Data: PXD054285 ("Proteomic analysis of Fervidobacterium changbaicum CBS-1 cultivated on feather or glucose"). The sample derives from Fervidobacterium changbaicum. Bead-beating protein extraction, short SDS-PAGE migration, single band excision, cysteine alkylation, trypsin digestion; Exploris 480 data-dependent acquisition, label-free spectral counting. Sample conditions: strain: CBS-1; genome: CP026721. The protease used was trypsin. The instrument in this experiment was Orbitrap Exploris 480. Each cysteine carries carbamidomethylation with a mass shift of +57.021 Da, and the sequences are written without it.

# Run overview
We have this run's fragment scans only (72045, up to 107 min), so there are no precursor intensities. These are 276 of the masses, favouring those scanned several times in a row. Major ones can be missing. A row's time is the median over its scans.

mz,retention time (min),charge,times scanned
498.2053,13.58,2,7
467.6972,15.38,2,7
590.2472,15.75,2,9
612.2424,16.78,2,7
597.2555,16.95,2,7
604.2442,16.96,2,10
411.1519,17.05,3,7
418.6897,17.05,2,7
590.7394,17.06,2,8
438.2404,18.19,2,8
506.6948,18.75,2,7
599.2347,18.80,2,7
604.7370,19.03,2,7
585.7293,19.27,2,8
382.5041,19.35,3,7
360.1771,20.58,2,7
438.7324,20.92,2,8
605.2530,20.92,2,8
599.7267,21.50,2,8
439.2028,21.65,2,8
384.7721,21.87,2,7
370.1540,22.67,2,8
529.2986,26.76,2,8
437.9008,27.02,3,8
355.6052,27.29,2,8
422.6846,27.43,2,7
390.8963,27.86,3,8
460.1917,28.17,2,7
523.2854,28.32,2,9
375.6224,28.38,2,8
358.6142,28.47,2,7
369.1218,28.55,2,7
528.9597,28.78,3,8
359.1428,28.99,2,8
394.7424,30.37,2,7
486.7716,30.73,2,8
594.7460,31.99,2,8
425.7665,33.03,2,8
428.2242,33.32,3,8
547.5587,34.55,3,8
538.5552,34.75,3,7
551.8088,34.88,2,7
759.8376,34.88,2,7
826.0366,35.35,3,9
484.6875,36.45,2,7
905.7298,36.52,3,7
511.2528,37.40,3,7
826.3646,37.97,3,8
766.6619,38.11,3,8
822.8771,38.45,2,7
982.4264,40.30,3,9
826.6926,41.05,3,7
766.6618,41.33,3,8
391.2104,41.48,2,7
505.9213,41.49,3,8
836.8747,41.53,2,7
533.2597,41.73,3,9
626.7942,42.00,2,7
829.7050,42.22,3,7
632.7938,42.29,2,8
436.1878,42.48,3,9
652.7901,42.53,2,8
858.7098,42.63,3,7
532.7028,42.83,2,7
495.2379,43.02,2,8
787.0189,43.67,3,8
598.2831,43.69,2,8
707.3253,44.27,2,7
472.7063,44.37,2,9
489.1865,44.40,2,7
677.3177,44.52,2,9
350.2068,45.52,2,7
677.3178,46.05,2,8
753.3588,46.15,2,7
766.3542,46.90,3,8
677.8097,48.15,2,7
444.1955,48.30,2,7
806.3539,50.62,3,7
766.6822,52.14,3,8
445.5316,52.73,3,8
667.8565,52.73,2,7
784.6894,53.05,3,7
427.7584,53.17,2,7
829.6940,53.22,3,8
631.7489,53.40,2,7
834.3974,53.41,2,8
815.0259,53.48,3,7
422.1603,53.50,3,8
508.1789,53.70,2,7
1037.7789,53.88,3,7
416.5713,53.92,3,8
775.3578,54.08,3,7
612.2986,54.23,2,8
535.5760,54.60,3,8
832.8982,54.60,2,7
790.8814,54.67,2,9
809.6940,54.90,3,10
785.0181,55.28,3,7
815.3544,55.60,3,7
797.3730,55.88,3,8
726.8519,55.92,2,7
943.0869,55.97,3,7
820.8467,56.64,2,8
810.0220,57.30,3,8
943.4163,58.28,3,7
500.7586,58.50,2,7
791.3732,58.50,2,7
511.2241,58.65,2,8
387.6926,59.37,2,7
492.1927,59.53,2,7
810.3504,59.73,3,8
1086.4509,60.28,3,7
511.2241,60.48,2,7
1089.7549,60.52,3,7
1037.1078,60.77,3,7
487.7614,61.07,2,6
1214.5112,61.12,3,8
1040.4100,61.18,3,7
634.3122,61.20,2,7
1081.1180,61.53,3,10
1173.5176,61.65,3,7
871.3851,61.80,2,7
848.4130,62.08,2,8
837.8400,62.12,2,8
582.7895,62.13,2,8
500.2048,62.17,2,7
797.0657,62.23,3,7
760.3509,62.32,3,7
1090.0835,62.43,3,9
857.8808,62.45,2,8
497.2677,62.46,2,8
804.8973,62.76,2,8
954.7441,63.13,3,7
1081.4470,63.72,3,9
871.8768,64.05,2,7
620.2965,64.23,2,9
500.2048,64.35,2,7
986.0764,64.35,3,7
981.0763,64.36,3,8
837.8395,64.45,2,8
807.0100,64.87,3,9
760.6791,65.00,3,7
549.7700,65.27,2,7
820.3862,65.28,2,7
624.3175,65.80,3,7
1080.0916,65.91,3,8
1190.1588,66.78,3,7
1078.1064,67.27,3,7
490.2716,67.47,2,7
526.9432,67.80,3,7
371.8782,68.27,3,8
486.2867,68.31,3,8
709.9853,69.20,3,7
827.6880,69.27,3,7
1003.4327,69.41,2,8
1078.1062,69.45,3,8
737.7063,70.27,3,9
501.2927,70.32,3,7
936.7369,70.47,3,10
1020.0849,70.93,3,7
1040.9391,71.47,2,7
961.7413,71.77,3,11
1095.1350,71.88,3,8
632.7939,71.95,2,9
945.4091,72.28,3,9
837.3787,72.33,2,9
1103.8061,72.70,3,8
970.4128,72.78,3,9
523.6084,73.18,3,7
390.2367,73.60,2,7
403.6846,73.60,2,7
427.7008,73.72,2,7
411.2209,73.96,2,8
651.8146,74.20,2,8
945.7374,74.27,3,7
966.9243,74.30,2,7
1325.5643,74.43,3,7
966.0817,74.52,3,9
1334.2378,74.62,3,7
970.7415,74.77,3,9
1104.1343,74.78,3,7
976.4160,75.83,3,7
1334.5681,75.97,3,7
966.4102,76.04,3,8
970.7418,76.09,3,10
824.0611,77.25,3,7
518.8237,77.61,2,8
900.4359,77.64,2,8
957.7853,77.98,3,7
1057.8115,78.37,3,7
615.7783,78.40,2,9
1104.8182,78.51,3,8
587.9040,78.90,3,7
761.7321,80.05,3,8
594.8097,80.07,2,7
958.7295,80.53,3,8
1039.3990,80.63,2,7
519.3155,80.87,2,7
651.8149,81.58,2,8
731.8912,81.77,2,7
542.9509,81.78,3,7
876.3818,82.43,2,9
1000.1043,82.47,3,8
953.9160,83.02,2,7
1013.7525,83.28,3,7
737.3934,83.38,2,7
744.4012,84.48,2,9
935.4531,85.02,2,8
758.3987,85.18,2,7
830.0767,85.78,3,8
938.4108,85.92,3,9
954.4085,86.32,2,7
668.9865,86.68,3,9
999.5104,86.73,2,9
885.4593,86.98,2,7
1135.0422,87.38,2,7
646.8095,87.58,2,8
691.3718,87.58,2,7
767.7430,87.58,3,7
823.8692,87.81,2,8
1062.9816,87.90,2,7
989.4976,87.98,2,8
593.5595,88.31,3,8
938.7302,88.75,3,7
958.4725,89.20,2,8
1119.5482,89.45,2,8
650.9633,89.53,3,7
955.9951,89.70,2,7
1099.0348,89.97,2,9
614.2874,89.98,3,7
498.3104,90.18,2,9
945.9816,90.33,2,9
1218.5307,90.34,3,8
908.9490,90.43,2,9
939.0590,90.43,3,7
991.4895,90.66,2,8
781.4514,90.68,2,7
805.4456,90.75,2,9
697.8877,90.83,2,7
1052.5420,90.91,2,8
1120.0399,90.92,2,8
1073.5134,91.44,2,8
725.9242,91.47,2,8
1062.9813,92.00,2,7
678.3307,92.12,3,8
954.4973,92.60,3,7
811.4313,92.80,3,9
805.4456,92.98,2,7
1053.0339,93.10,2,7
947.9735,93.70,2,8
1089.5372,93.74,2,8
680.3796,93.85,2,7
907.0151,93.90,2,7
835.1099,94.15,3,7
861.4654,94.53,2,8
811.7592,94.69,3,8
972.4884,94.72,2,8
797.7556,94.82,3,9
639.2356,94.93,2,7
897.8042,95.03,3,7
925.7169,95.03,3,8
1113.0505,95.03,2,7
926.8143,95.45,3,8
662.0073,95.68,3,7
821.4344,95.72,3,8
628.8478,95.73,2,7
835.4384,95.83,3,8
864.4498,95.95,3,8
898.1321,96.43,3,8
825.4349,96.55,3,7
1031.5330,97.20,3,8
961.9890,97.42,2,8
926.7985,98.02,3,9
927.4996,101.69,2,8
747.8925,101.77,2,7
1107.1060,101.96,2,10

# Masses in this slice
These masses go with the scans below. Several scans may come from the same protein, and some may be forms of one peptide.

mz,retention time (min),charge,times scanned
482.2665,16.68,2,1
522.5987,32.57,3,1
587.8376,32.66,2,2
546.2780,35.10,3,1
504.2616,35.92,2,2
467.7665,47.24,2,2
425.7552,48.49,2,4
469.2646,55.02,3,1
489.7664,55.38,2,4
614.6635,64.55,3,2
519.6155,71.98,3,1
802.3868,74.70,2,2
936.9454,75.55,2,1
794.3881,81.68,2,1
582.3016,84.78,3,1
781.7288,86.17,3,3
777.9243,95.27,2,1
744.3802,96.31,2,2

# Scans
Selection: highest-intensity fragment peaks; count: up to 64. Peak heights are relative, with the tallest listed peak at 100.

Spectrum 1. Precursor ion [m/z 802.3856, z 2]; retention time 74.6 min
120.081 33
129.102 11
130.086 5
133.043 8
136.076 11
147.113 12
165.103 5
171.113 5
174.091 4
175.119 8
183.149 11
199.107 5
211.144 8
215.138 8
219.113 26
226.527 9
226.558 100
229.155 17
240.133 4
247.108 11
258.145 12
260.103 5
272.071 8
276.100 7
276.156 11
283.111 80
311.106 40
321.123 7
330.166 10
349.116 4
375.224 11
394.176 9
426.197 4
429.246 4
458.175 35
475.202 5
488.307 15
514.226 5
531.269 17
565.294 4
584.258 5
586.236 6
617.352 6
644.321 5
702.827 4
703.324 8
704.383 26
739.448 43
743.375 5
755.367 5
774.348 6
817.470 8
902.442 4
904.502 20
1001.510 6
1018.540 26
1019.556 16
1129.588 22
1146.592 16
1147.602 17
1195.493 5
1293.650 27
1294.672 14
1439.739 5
Interpreted peaks:
147.113 → y1
276.156 → y2
375.224 → y3
488.307 → y4
617.352 → y5
704.383 → y6
817.470 → y7
904.502 → y8
1018.540 → y9
1146.592 → y10
311.106 → b2
458.175 → b3
586.236 → b4
129.102 → y1-H2O
130.086 → y1-NH3
258.145 → y2-H2O
1001.510 → y9-NH3
1129.588 → y10-NH3
565.294 → y10-NH3++
247.108 → b2-CH4SO
394.176 → b3-CH4SO
283.111 → a2
330.166 → internal ISE
120.081 → immonium F
136.076 → immonium Y
1147.602 → y10 iso1
Possible sequences:
  M[+15.9949]YFQNSISELVEK 0.99

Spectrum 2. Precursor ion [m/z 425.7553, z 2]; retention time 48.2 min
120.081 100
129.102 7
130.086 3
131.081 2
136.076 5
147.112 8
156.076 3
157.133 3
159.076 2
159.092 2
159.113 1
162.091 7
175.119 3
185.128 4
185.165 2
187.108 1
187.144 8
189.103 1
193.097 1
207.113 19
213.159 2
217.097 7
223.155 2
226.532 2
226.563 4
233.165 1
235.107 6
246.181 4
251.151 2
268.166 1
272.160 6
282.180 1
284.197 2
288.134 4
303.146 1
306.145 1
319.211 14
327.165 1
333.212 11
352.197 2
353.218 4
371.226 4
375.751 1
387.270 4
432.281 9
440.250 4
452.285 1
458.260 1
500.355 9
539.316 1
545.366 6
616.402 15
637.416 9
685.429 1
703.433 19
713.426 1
Interpreted peaks:
147.112 → y1
246.181 → y2
333.212 → y3
432.281 → y4
545.366 → y5
616.402 → y6
703.433 → y7
235.107 → b2
306.145 → b3
129.102 → y1-H2O
130.086 → y1-NH3
685.429 → y7-H2O
217.097 → b2-H2O
288.134 → b3-H2O
207.113 → a2
131.081 → internal SA-CO
157.133 → internal AI-CO
159.076 → internal SA
159.113 → internal VS-CO
185.128 → internal AI
185.165 → internal IV-CO
187.108 → internal VS
213.159 → internal IV
272.160 → internal SAI
284.197 → internal AIV
371.226 → internal SAIV
120.081 → immonium F
Possible sequences:
  FSAIVSVK 0.99

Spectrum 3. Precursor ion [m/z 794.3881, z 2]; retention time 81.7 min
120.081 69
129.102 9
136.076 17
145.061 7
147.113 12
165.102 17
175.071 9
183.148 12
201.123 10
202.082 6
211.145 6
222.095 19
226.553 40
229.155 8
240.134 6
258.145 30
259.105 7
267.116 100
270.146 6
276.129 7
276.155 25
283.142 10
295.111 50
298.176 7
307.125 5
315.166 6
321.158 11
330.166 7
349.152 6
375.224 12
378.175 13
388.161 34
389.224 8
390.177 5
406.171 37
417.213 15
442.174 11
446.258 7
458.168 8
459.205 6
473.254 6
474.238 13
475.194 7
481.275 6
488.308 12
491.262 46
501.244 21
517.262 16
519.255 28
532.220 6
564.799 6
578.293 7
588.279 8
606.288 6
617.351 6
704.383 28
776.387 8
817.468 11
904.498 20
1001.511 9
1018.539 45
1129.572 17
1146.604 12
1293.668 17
Against scan 1, the neutral mass is about 15.99 Da lighter. Recurring here: scan 1's y3, y4, y5, y6, y7, y8, y9 and y10. Shifted by that mass: scan 1's b2 to 295.111, b3 to 442.174.
Interpreted peaks:
147.113 → y1
276.155 → y2
375.224 → y3
488.308 → y4
617.351 → y5
704.383 → y6
817.468 → y7
904.498 → y8
1018.539 → y9
1146.604 → y10
1293.668 → y11
295.111 → b2
442.174 → b3
129.102 → y1-H2O
258.145 → y2-H2O
1001.511 → y9-NH3
1129.572 → y10-NH3
564.799 → y10-H2O++
267.116 → a2
201.123 → internal SI
202.082 → internal NS
315.166 → internal NSI
330.166 → internal ISE
390.177 → internal FQN
120.081 → immonium F
136.076 → immonium Y
Possible sequences:
  MYFQNSISELVEK 0.99

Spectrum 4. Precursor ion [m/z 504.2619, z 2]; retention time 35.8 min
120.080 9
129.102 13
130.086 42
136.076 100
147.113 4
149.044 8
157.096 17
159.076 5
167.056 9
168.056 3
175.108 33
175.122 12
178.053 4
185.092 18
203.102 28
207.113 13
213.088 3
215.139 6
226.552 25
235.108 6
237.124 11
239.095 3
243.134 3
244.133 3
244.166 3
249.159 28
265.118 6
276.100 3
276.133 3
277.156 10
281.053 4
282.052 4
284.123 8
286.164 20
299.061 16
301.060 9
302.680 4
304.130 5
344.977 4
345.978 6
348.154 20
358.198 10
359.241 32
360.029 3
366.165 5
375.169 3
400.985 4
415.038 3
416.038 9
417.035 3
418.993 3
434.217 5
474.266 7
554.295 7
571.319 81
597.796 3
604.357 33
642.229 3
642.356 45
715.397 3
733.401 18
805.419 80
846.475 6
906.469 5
Interpreted peaks:
175.122 → y1
359.241 → y3
474.266 → y4
571.319 → y5
286.164 → y5++
642.356 → y6
805.419 → y7
906.469 → y8
203.102 → b2
366.165 → b3
554.295 → y5-NH3
277.156 → y5-H2O++
185.092 → b2-H2O
348.154 → b3-H2O
175.108 → a2
207.113 → internal YA-CO
213.088 → internal PD
235.108 → internal YA
237.124 → internal TY-CO
265.118 → internal TY
284.123 → internal APD
136.076 → immonium Y
Possible sequences:
  TTYAPDALR 0.99

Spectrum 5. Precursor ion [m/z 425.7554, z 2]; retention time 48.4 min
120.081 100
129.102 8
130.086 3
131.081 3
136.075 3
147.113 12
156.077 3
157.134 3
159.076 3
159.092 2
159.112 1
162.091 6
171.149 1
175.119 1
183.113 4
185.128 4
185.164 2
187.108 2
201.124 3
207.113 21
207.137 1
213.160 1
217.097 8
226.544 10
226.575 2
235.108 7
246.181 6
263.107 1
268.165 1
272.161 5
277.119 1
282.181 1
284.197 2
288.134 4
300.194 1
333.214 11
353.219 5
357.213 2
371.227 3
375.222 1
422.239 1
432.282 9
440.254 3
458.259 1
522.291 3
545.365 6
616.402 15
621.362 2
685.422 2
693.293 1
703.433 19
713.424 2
The same precursor as scan 2 and at about the same time. Shared peaks include that scan's b2, y1, y2, y3, y4, y5, y6 and y7.
Interpreted peaks:
147.113 → y1
246.181 → y2
333.214 → y3
432.282 → y4
545.365 → y5
616.402 → y6
703.433 → y7
235.108 → b2
129.102 → y1-H2O
130.086 → y1-NH3
300.194 → y6-NH3++
685.422 → y7-H2O
217.097 → b2-H2O
288.134 → b3-H2O
207.113 → a2
131.081 → internal SA-CO
157.134 → internal AI-CO
159.076 → internal SA
159.112 → internal VS-CO
185.128 → internal AI
185.164 → internal IV-CO
187.108 → internal VS
213.160 → internal IV
272.161 → internal SAI
284.197 → internal AIV
371.227 → internal SAIV
120.081 → immonium F
Possible sequences:
  FSAIVSVK 0.99

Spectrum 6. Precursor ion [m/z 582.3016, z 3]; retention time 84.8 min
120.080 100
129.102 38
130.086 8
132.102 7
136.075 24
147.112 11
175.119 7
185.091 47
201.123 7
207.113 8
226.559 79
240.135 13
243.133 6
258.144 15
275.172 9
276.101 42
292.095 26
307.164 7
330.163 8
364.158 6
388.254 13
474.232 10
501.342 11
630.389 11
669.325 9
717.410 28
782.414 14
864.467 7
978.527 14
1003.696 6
Interpreted peaks:
147.112 → y1
275.172 → y2
388.254 → y3
501.342 → y4
630.389 → y5
717.410 → y6
864.467 → y7
978.527 → y8
258.144 → b2
129.102 → y1-H2O
130.086 → y1-NH3
240.135 → b2-H2O
474.232 → b4-H2O
243.133 → internal EL
330.163 → internal SEL
120.080 → immonium F
Possible sequences:
  EKFSFQNFSELLQK 0.99

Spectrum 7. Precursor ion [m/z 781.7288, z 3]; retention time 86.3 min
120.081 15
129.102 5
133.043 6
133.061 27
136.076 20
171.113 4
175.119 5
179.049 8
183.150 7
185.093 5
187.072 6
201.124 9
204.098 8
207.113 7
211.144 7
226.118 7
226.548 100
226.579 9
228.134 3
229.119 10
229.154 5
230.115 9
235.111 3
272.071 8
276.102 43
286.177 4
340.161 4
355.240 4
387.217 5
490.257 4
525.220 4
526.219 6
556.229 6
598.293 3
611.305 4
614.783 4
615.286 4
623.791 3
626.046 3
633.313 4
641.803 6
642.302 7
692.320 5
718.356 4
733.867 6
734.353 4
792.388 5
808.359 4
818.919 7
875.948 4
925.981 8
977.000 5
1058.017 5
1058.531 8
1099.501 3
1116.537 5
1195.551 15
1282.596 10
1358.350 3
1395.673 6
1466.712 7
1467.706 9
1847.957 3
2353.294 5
Interpreted peaks:
175.119 → y1
490.257 → y4
692.320 → y6
1195.551 → y10
598.293 → y10++
1282.596 → y11
641.803 → y11++
1395.673 → y12
1466.712 → y13
733.867 → y13++
818.919 → y15++
925.981 → y17++
1058.017 → y19++
229.119 → b2
201.124 → a2
286.177 → internal TLA
136.076 → immonium Y
642.302 → y11++ iso1
1467.706 → y13 iso1
Possible sequences:
  IDYTTLAVALSPYKDSDEVSR 0.99

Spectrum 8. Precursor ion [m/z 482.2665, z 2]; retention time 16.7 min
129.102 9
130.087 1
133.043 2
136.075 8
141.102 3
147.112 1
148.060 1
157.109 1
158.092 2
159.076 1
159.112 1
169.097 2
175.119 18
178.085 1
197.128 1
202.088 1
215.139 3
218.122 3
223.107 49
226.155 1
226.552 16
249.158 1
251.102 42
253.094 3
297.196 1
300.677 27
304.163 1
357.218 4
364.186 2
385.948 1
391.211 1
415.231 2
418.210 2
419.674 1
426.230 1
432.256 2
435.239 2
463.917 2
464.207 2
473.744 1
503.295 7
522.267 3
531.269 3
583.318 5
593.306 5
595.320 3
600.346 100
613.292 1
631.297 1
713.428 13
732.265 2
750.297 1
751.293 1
Interpreted peaks:
175.119 → y1
304.163 → y2
432.256 → y3
503.295 → y4
600.346 → y5
300.677 → y5++
713.428 → y6
357.218 → y6++
251.102 → b2
364.186 → b3
157.109 → y1-H2O
158.092 → y1-NH3
415.231 → y3-NH3
583.318 → y5-NH3
223.107 → a2
141.102 → internal PA-CO
169.097 → internal PA
136.075 → immonium Y
Possible sequences:
  SYIPAKER 0.99

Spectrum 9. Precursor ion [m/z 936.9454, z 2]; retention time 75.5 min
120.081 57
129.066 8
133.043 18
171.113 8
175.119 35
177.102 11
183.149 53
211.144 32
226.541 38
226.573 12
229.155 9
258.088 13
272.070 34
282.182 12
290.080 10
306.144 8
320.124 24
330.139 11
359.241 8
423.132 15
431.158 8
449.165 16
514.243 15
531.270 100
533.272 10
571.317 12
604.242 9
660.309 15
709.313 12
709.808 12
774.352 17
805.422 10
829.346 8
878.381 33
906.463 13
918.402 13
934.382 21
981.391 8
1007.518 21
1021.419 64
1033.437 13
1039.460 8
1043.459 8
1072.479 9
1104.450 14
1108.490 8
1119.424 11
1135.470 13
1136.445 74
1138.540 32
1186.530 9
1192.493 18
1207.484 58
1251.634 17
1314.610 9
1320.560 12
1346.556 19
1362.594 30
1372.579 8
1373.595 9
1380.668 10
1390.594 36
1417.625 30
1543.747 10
Compared with scan 4, this peptide measures about 865.37 Da heavier. Recurring here: that scan's y1, y3, y5, y7 and y8.
Interpreted peaks:
175.119 → y1
359.241 → y3
571.317 → y5
805.422 → y7
906.463 → y8
1007.518 → y9
1138.540 → y10
1251.634 → y11
1380.668 → y12
1543.747 → y13
330.139 → b3
604.242 → b5-H2O
Possible sequences:
  NSQYEIMTTYAPDALR 0.90

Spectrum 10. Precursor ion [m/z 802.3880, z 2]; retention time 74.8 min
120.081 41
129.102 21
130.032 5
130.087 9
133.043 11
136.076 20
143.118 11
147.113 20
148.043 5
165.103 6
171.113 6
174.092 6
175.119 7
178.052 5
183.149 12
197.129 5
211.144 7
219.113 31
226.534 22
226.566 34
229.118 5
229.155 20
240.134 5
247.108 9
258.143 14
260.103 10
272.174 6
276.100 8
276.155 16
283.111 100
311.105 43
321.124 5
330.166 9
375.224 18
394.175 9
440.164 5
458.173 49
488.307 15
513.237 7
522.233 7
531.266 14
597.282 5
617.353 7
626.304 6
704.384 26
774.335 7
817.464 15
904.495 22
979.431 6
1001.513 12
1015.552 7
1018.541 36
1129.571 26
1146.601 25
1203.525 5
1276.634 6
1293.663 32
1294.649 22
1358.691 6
The same precursor as scan 1 and at about the same time. The peaks in common include scan 1's y3, y4, y5, y6, y7, y8, y9 and y10.
Interpreted peaks:
147.113 → y1
276.155 → y2
375.224 → y3
488.307 → y4
617.353 → y5
704.384 → y6
817.464 → y7
904.495 → y8
1018.541 → y9
1146.601 → y10
1293.663 → y11
311.105 → b2
458.173 → b3
129.102 → y1-H2O
130.087 → y1-NH3
258.143 → y2-H2O
1001.513 → y9-NH3
1129.571 → y10-NH3
1276.634 → y11-NH3
247.108 → b2-CH4SO
394.175 → b3-CH4SO
440.164 → b3-H2O
522.233 → b4-CH4SO
283.111 → a2
229.118 → internal VE
330.166 → internal ISE
120.081 → immonium F
136.076 → immonium Y
Possible sequences:
  M[+15.9949]YFQNSISELVEK 0.99

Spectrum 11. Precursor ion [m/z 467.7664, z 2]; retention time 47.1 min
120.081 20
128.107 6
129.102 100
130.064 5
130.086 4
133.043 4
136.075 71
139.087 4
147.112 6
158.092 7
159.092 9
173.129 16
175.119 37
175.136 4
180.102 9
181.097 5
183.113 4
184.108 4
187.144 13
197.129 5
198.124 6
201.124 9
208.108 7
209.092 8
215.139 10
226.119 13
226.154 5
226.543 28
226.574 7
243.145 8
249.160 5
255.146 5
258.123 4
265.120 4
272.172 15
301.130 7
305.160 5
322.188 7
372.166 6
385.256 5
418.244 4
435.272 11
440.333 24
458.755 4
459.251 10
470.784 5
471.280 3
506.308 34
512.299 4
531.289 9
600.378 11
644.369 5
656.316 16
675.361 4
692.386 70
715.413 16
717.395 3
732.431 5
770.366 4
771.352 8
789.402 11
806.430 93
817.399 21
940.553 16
Interpreted peaks:
175.119 → y1
322.188 → y2
435.272 → y3
506.308 → y4
692.386 → y5
806.430 → y6
243.145 → b2
158.092 → y1-NH3
305.160 → y2-NH3
418.244 → y3-NH3
675.361 → y5-NH3
789.402 → y6-NH3
226.119 → b2-NH3
459.251 → prec-NH3++
372.166 → internal NWA
120.081 → immonium F
159.092 → immonium W
Possible sequences:
  KNWALFR 0.99

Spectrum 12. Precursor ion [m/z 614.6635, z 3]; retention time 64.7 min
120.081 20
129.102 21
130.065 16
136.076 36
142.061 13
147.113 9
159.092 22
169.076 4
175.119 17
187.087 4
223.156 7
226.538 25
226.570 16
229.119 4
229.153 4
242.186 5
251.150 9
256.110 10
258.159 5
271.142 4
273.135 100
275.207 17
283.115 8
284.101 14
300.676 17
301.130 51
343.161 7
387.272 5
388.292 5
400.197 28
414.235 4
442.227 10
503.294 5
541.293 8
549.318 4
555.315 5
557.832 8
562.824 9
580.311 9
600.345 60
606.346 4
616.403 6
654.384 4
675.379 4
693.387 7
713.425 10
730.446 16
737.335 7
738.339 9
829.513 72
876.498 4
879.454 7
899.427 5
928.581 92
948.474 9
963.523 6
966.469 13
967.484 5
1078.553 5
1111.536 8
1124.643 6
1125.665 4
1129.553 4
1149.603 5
Against scan 8, this peptide measures about 878.45 Da heavier. Recurring here: that scan's y1, y4, y5, y5++ and y6. Moved by the same mass: that scan's b2 to 1129.553 (b10 here).
Interpreted peaks:
175.119 → y1
503.294 → y4
600.345 → y5
300.676 → y5++
713.425 → y6
876.498 → y7
963.523 → y8
1078.553 → y9
1149.603 → y10
251.150 → b2
580.311 → b5
693.387 → b6
879.454 → b8
1129.553 → b10
675.379 → b6-H2O
948.474 → b9-H2O
1111.536 → b10-H2O
223.156 → a2
136.076 → immonium Y
Possible sequences:
  HLLDTIADSYIPAKER 0.99

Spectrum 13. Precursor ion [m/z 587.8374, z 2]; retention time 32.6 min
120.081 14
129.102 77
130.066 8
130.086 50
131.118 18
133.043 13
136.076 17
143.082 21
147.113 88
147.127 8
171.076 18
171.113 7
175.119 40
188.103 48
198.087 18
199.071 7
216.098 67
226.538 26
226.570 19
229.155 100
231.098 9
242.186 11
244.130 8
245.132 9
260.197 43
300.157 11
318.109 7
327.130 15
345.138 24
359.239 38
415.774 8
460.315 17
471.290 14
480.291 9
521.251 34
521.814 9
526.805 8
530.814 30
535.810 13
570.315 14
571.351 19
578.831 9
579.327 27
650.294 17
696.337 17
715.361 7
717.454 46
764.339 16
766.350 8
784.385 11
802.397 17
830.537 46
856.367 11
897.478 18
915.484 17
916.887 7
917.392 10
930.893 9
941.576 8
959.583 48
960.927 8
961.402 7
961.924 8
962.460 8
Interpreted peaks:
147.113 → y1
260.197 → y2
460.315 → y4
717.454 → y6
830.537 → y7
415.774 → y7++
959.583 → y8
480.291 → y8++
530.814 → y9++
216.098 → b2
345.138 → b3
715.361 → b6
802.397 → b7
915.484 → b8
129.102 → y1-H2O
130.086 → y1-NH3
242.186 → y2-H2O
571.351 → y5-H2O
941.576 → y8-H2O
471.290 → y8-H2O++
521.814 → y9-H2O++
198.087 → b2-H2O
199.071 → b2-NH3
327.130 → b3-H2O
784.385 → b7-H2O
897.478 → b8-H2O
188.103 → a2
578.831 → prec-H2O++
579.327 → prec-NH3++
231.098 → internal TE
Possible sequences:
  NTELKESILK 0.99

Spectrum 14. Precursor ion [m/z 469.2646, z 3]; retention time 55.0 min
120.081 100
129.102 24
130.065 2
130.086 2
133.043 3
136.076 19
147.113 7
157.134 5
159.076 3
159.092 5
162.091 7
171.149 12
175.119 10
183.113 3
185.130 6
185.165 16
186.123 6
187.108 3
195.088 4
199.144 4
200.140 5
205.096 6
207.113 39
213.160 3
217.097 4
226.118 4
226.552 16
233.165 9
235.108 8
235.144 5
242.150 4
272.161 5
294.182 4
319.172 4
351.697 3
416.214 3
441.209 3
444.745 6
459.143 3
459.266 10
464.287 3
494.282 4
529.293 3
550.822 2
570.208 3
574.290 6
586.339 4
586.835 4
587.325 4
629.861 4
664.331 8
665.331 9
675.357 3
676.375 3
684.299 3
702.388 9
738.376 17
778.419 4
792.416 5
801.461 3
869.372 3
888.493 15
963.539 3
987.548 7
Against scan 5, this peptide measures about 555.28 Da heavier. Recurring here: that scan's b2. Moved by the same mass: scan 5's y1 to 702.388 (y6 here), y2 to 801.461 (y7 here), y3 to 888.493 (y8 here), y4 to 987.548 (y9 here).
Interpreted peaks:
175.119 → y1
459.266 → y4
574.290 → y5
702.388 → y6
351.697 → y6++
801.461 → y7
888.493 → y8
444.745 → y8++
987.548 → y9
494.282 → y9++
550.822 → y10++
586.339 → y11++
629.861 → y12++
235.108 → b2
217.097 → b2-H2O
587.325 → b6-H2O
207.113 → a2
157.134 → internal AI-CO
159.076 → internal SA
185.130 → internal AI
185.165 → internal IV-CO
187.108 → internal VS
213.160 → internal IV
272.161 → internal SAI
120.081 → immonium F
Possible sequences:
  FSAIVSVKDIGNR 0.99

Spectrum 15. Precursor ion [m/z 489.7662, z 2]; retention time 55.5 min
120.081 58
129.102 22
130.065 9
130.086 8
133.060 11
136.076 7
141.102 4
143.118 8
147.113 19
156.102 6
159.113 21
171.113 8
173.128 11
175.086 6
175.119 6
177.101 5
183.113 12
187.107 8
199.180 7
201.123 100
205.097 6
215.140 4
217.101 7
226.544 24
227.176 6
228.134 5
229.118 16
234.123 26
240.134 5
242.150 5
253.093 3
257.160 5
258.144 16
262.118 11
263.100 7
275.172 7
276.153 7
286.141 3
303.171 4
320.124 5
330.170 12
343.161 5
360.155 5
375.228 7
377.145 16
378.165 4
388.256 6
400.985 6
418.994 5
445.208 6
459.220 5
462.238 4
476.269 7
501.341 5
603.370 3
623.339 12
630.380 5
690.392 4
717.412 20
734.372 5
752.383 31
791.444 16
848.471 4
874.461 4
Against scan 6, the neutral mass is about 766.37 Da lighter. Shared peaks include scan 6's y1, y2, y3, y4, y5 and y6.
Interpreted peaks:
147.113 → y1
275.172 → y2
388.256 → y3
501.341 → y4
630.380 → y5
717.412 → y6
262.118 → b2
129.102 → y1-H2O
130.086 → y1-NH3
257.160 → y2-H2O
258.144 → y2-NH3
234.123 → a2
120.081 → immonium F
Possible sequences:
  NFSELLQK 0.99

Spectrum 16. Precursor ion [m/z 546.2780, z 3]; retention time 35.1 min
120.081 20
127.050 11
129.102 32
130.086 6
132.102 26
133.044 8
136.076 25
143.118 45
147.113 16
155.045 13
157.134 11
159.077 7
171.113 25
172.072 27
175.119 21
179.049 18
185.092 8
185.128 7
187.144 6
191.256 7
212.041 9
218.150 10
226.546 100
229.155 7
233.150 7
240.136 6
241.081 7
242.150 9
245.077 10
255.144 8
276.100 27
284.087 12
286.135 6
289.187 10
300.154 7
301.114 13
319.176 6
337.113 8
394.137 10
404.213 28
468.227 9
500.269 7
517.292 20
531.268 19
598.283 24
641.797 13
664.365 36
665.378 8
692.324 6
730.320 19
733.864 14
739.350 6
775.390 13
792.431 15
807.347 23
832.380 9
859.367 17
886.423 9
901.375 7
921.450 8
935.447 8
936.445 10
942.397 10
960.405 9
Compared with scan 7, this peptide measures about 706.35 Da lighter. Shared peaks include that scan's y1, y6, y10++, y11++ and y13++.
Interpreted peaks:
175.119 → y1
692.324 → y6
807.347 → y7
935.447 → y8
468.227 → y8++
598.283 → y10++
641.797 → y11++
733.864 → y13++
171.113 → b2
242.150 → b3
143.118 → a2
136.076 → immonium Y
Possible sequences:
  AVALSPYKDSDEVSR 0.99

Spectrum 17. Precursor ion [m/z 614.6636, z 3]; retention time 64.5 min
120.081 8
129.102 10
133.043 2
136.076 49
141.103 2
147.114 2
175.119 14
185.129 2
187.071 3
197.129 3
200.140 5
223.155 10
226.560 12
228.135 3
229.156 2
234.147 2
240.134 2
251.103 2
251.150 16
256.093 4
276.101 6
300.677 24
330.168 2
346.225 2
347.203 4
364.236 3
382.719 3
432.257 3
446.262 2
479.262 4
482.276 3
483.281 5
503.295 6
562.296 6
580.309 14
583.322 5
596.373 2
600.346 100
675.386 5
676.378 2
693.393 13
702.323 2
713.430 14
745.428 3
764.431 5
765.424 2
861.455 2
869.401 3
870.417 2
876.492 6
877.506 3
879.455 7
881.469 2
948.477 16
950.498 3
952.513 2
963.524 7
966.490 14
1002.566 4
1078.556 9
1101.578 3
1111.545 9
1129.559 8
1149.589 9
The same precursor as scan 12 and at about the same time. Recurring here: that scan's y4, y5, y5++, y6, y7, y8, y9 and y10.
Interpreted peaks:
175.119 → y1
432.257 → y3
503.295 → y4
600.346 → y5
300.677 → y5++
713.430 → y6
876.492 → y7
963.524 → y8
1078.556 → y9
1149.589 → y10
251.150 → b2
364.236 → b3
479.262 → b4
240.134 → b4++
580.309 → b5
693.393 → b6
347.203 → b6++
764.431 → b7
382.719 → b7++
879.455 → b8
966.490 → b9
1129.559 → b10
583.322 → y5-NH3
346.225 → b3-H2O
562.296 → b5-H2O
675.386 → b6-H2O
861.455 → b8-H2O
948.477 → b9-H2O
1111.545 → b10-H2O
223.155 → a2
185.129 → internal IA
187.071 → internal AD
200.140 → internal AK
251.103 → internal SY
330.168 → internal LDT
136.076 → immonium Y
Possible sequences:
  HLLDTIADSYIPAKER 0.99

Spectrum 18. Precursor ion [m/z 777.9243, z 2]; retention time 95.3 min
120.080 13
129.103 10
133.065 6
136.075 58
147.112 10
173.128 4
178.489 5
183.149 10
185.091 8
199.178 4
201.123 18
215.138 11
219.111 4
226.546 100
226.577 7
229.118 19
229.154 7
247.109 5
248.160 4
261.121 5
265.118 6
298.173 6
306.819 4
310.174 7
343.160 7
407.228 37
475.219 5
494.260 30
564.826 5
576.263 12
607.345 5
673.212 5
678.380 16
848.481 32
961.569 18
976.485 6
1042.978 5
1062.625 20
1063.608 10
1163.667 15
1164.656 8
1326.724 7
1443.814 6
Compared with scan 7, this peptide measures about 788.33 Da lighter. Shared peaks include that scan's b2. Shifted by that mass: scan 7's y10 to 407.228 (y3 here), y11 to 494.260 (y4 here), y12 to 607.345 (y5 here), y13 to 678.380 (y6 here).
Interpreted peaks:
147.112 → y1
310.174 → y2
407.228 → y3
494.260 → y4
607.345 → y5
678.380 → y6
848.481 → y8
961.569 → y9
1062.625 → y10
1163.667 → y11
1326.724 → y12
229.118 → b2
129.103 → y1-H2O
475.219 → b4-H2O
576.263 → b5-H2O
201.123 → a2
185.091 → internal SP
215.138 → internal TL
247.109 → internal YT-H2O
261.121 → internal PY
265.118 → internal YT
298.173 → internal LSP
136.075 → immonium Y
Possible sequences:
  IDYTTLAVALSPYK 0.99

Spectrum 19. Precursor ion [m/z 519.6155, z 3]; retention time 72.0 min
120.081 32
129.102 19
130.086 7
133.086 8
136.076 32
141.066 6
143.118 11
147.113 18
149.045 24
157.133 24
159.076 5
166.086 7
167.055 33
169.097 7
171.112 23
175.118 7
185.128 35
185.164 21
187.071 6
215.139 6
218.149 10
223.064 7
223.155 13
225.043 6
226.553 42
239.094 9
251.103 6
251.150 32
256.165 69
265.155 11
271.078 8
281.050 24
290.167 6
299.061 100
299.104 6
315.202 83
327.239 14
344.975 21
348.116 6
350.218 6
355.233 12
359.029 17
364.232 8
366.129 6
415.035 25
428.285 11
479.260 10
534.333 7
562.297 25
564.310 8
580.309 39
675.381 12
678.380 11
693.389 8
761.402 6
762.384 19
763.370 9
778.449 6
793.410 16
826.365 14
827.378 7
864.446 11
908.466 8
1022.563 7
Compared with scan 12, this peptide measures about 285.14 Da lighter. The peaks in common include scan 12's b2, b5 and b6. Moved by the same mass: scan 12's y4 to 218.149 (y2 here), y5 to 315.202 (y3 here), y6 to 428.285 (y4 here), y8 to 678.380 (y6 here), y9 to 793.410 (y7 here).
Interpreted peaks:
147.113 → y1
218.149 → y2
315.202 → y3
428.285 → y4
678.380 → y6
793.410 → y7
864.446 → y8
251.150 → b2
364.232 → b3
479.260 → b4
580.309 → b5
693.389 → b6
129.102 → y1-H2O
130.086 → y1-NH3
562.297 → b5-H2O
675.381 → b6-H2O
223.155 → a2
348.116 → internal DSY-H2O
366.129 → internal DSY
136.076 → immonium Y
Possible sequences:
  HLLDTIADSYIPAK 0.99

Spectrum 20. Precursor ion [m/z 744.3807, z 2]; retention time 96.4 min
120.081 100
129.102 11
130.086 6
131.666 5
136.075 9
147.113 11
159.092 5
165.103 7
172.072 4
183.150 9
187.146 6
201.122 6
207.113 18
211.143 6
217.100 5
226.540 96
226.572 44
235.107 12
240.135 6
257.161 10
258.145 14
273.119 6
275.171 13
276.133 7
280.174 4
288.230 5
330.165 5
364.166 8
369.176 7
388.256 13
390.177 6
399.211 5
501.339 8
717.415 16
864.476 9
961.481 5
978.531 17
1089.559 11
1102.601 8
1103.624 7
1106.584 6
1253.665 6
Against scan 6, this peptide measures about 257.14 Da lighter. Recurring here: scan 6's y1, y2, y3, y4, y6, y7 and y8.
Interpreted peaks:
147.113 → y1
275.171 → y2
388.256 → y3
501.339 → y4
717.415 → y6
864.476 → y7
978.531 → y8
1106.584 → y9
235.107 → b2
129.102 → y1-H2O
130.086 → y1-NH3
257.161 → y2-H2O
258.145 → y2-NH3
1089.559 → y9-NH3
364.166 → b3-H2O
207.113 → a2
276.133 → internal FQ
330.165 → internal SEL
390.177 → internal FQN
120.081 → immonium F
Possible sequences:
  FSFQNFSELLQK 0.99

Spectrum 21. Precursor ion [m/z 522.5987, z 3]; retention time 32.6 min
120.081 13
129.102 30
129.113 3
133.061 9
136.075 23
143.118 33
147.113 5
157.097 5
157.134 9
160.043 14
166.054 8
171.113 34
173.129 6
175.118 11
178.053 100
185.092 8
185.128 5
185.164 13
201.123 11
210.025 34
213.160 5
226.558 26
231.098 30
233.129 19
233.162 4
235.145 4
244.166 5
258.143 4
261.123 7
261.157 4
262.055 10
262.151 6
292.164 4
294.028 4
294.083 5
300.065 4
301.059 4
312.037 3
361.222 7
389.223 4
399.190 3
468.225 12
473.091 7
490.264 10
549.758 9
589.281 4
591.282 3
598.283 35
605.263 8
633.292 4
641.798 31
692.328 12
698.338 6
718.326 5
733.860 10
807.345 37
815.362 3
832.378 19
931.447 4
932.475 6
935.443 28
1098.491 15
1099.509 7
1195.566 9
Compared with scan 16, the neutral mass is about 71.04 Da lighter. The peaks in common include that scan's y1, y6, y7, y8, y8++, y10++, y11++ and y13++. Shifted by that mass: scan 16's b3 to 171.113 (b2 here).
Interpreted peaks:
175.118 → y1
262.151 → y2
361.222 → y3
490.264 → y4
692.328 → y6
807.345 → y7
935.443 → y8
468.225 → y8++
1098.491 → y9
549.758 → y9++
1195.566 → y10
598.283 → y10++
641.798 → y11++
698.338 → y12++
733.860 → y13++
171.113 → b2
589.281 → y10-H2O++
633.292 → y11-NH3++
143.118 → a2
157.097 → internal SP-CO
157.134 → internal AL-CO
173.129 → internal LS-CO
185.092 → internal SP
185.128 → internal AL
201.123 → internal LS
233.129 → internal PY-CO
261.123 → internal PY
292.164 → internal YK
591.282 → internal PYKDS
129.113 → immonium R
136.075 → immonium Y
Possible sequences:
  VALSPYKDSDEVSR 0.99

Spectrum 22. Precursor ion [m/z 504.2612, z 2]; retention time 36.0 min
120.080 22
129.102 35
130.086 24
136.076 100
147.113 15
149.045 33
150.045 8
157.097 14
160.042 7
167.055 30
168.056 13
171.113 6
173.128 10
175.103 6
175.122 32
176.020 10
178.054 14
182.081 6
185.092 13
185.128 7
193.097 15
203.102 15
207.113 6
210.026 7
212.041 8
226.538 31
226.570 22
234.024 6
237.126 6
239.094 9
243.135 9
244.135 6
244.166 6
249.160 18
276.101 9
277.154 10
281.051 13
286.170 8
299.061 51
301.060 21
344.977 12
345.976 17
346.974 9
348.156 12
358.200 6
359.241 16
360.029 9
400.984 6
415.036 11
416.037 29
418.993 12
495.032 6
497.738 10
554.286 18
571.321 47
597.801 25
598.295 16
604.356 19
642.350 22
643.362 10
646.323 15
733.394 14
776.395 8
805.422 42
Same precursor as scan 4 and at about the same time. Recurring here: that scan's b2, y1, y3, y5, y6 and y7.
Interpreted peaks:
175.122 → y1
359.241 → y3
571.321 → y5
642.350 → y6
805.422 → y7
203.102 → b2
554.286 → y5-NH3
277.154 → y5-H2O++
185.092 → b2-H2O
348.156 → b3-H2O
136.076 → immonium Y
Possible sequences:
  TTYAPDALR 0.99

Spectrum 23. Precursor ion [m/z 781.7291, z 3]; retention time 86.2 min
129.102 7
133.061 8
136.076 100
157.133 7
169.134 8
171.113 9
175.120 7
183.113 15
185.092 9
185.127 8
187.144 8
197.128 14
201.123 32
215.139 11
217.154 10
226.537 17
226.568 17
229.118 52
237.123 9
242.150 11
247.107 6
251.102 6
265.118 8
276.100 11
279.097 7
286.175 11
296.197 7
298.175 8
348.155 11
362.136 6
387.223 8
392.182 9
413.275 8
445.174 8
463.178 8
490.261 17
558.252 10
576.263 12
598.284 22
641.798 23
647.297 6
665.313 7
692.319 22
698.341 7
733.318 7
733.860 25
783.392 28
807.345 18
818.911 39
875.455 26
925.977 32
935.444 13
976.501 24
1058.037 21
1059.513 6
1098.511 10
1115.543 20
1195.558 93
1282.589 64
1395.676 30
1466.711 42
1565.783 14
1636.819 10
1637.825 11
Same precursor as scan 7 and at about the same time. The peaks in common include that scan's y11, y11++, y12, y13, y13++, y15++, y17++ and y19++.
Interpreted peaks:
175.120 → y1
490.261 → y4
692.319 → y6
807.345 → y7
935.444 → y8
1098.511 → y9
1195.558 → y10
598.284 → y10++
1282.589 → y11
641.798 → y11++
1395.676 → y12
698.341 → y12++
1466.711 → y13
733.860 → y13++
1565.783 → y14
783.392 → y14++
1636.819 → y15
818.911 → y15++
875.455 → y16++
925.977 → y17++
976.501 → y18++
1058.037 → y19++
1115.543 → y20++
229.118 → b2
392.182 → b3
237.123 → y4-NH3++
576.263 → b5-H2O
201.123 → a2
157.133 → internal LA-CO
171.113 → internal AV
185.092 → internal SP
185.127 → internal LA
187.144 → internal TL-CO
197.128 → internal TL-H2O
215.139 → internal TL
242.150 → internal AVA
247.107 → internal YT-H2O
251.102 → internal DY-CO
265.118 → internal YT
279.097 → internal DY
286.175 → internal TLA
298.175 → internal LSP
348.155 → internal SPY
387.223 → internal TTLA
136.076 → immonium Y
1637.825 → y15 iso1
Possible sequences:
  IDYTTLAVALSPYKDSDEVSR 0.99

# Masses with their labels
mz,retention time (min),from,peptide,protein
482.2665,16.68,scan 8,SYIPAKER,ABC transporter permease (A0ABX5QRX3)
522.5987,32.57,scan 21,VALSPYKDSDEVSR,ABC transporter permease (A0ABX5QRX3)
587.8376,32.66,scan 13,NTELKESILK,ABC transporter permease (A0ABX5QRX3)
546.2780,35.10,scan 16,AVALSPYKDSDEVSR,ABC transporter permease (A0ABX5QRX3)
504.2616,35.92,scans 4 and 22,TTYAPDALR,ABC transporter permease (A0ABX5QRX3)
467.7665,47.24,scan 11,KNWALFR,ABC transporter permease (A0ABX5QRX3)
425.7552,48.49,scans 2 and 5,FSAIVSVK,ABC transporter permease (A0ABX5QRX3)
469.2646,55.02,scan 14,FSAIVSVKDIGNR,ABC transporter permease (A0ABX5QRX3)
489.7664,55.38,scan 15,NFSELLQK,ABC transporter permease (A0ABX5QRX3)
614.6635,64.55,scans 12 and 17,HLLDTIADSYIPAKER,ABC transporter permease (A0ABX5QRX3)
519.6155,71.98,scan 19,HLLDTIADSYIPAK,ABC transporter permease (A0ABX5QRX3)
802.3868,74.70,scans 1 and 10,M[+15.9949]YFQNSISELVEK,ABC transporter permease (A0ABX5QRX3)
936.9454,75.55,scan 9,NSQYEIMTTYAPDALR,ABC transporter permease (A0ABX5QRX3)
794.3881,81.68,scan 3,MYFQNSISELVEK,ABC transporter permease (A0ABX5QRX3)
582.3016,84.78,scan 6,EKFSFQNFSELLQK,ABC transporter permease (A0ABX5QRX3)
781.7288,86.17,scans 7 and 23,IDYTTLAVALSPYKDSDEVSR,ABC transporter permease (A0ABX5QRX3)
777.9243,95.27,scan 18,IDYTTLAVALSPYK,ABC transporter permease (A0ABX5QRX3)
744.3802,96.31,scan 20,FSFQNFSELLQK,ABC transporter permease (A0ABX5QRX3)

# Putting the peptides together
- Scans 1, 2, 3, 4, 5, 6, 7, 8, 9, 10, 11, 12, 13, 14, 15, 16, 17, 18, 19, 20, 21, 22 and 23: 17 peptides of ABC transporter permease (CBS1_04830, A0ABX5QRX3). These scans cover residues 6-15, 27-33, 125-169 and 174-221 of its 828 residues.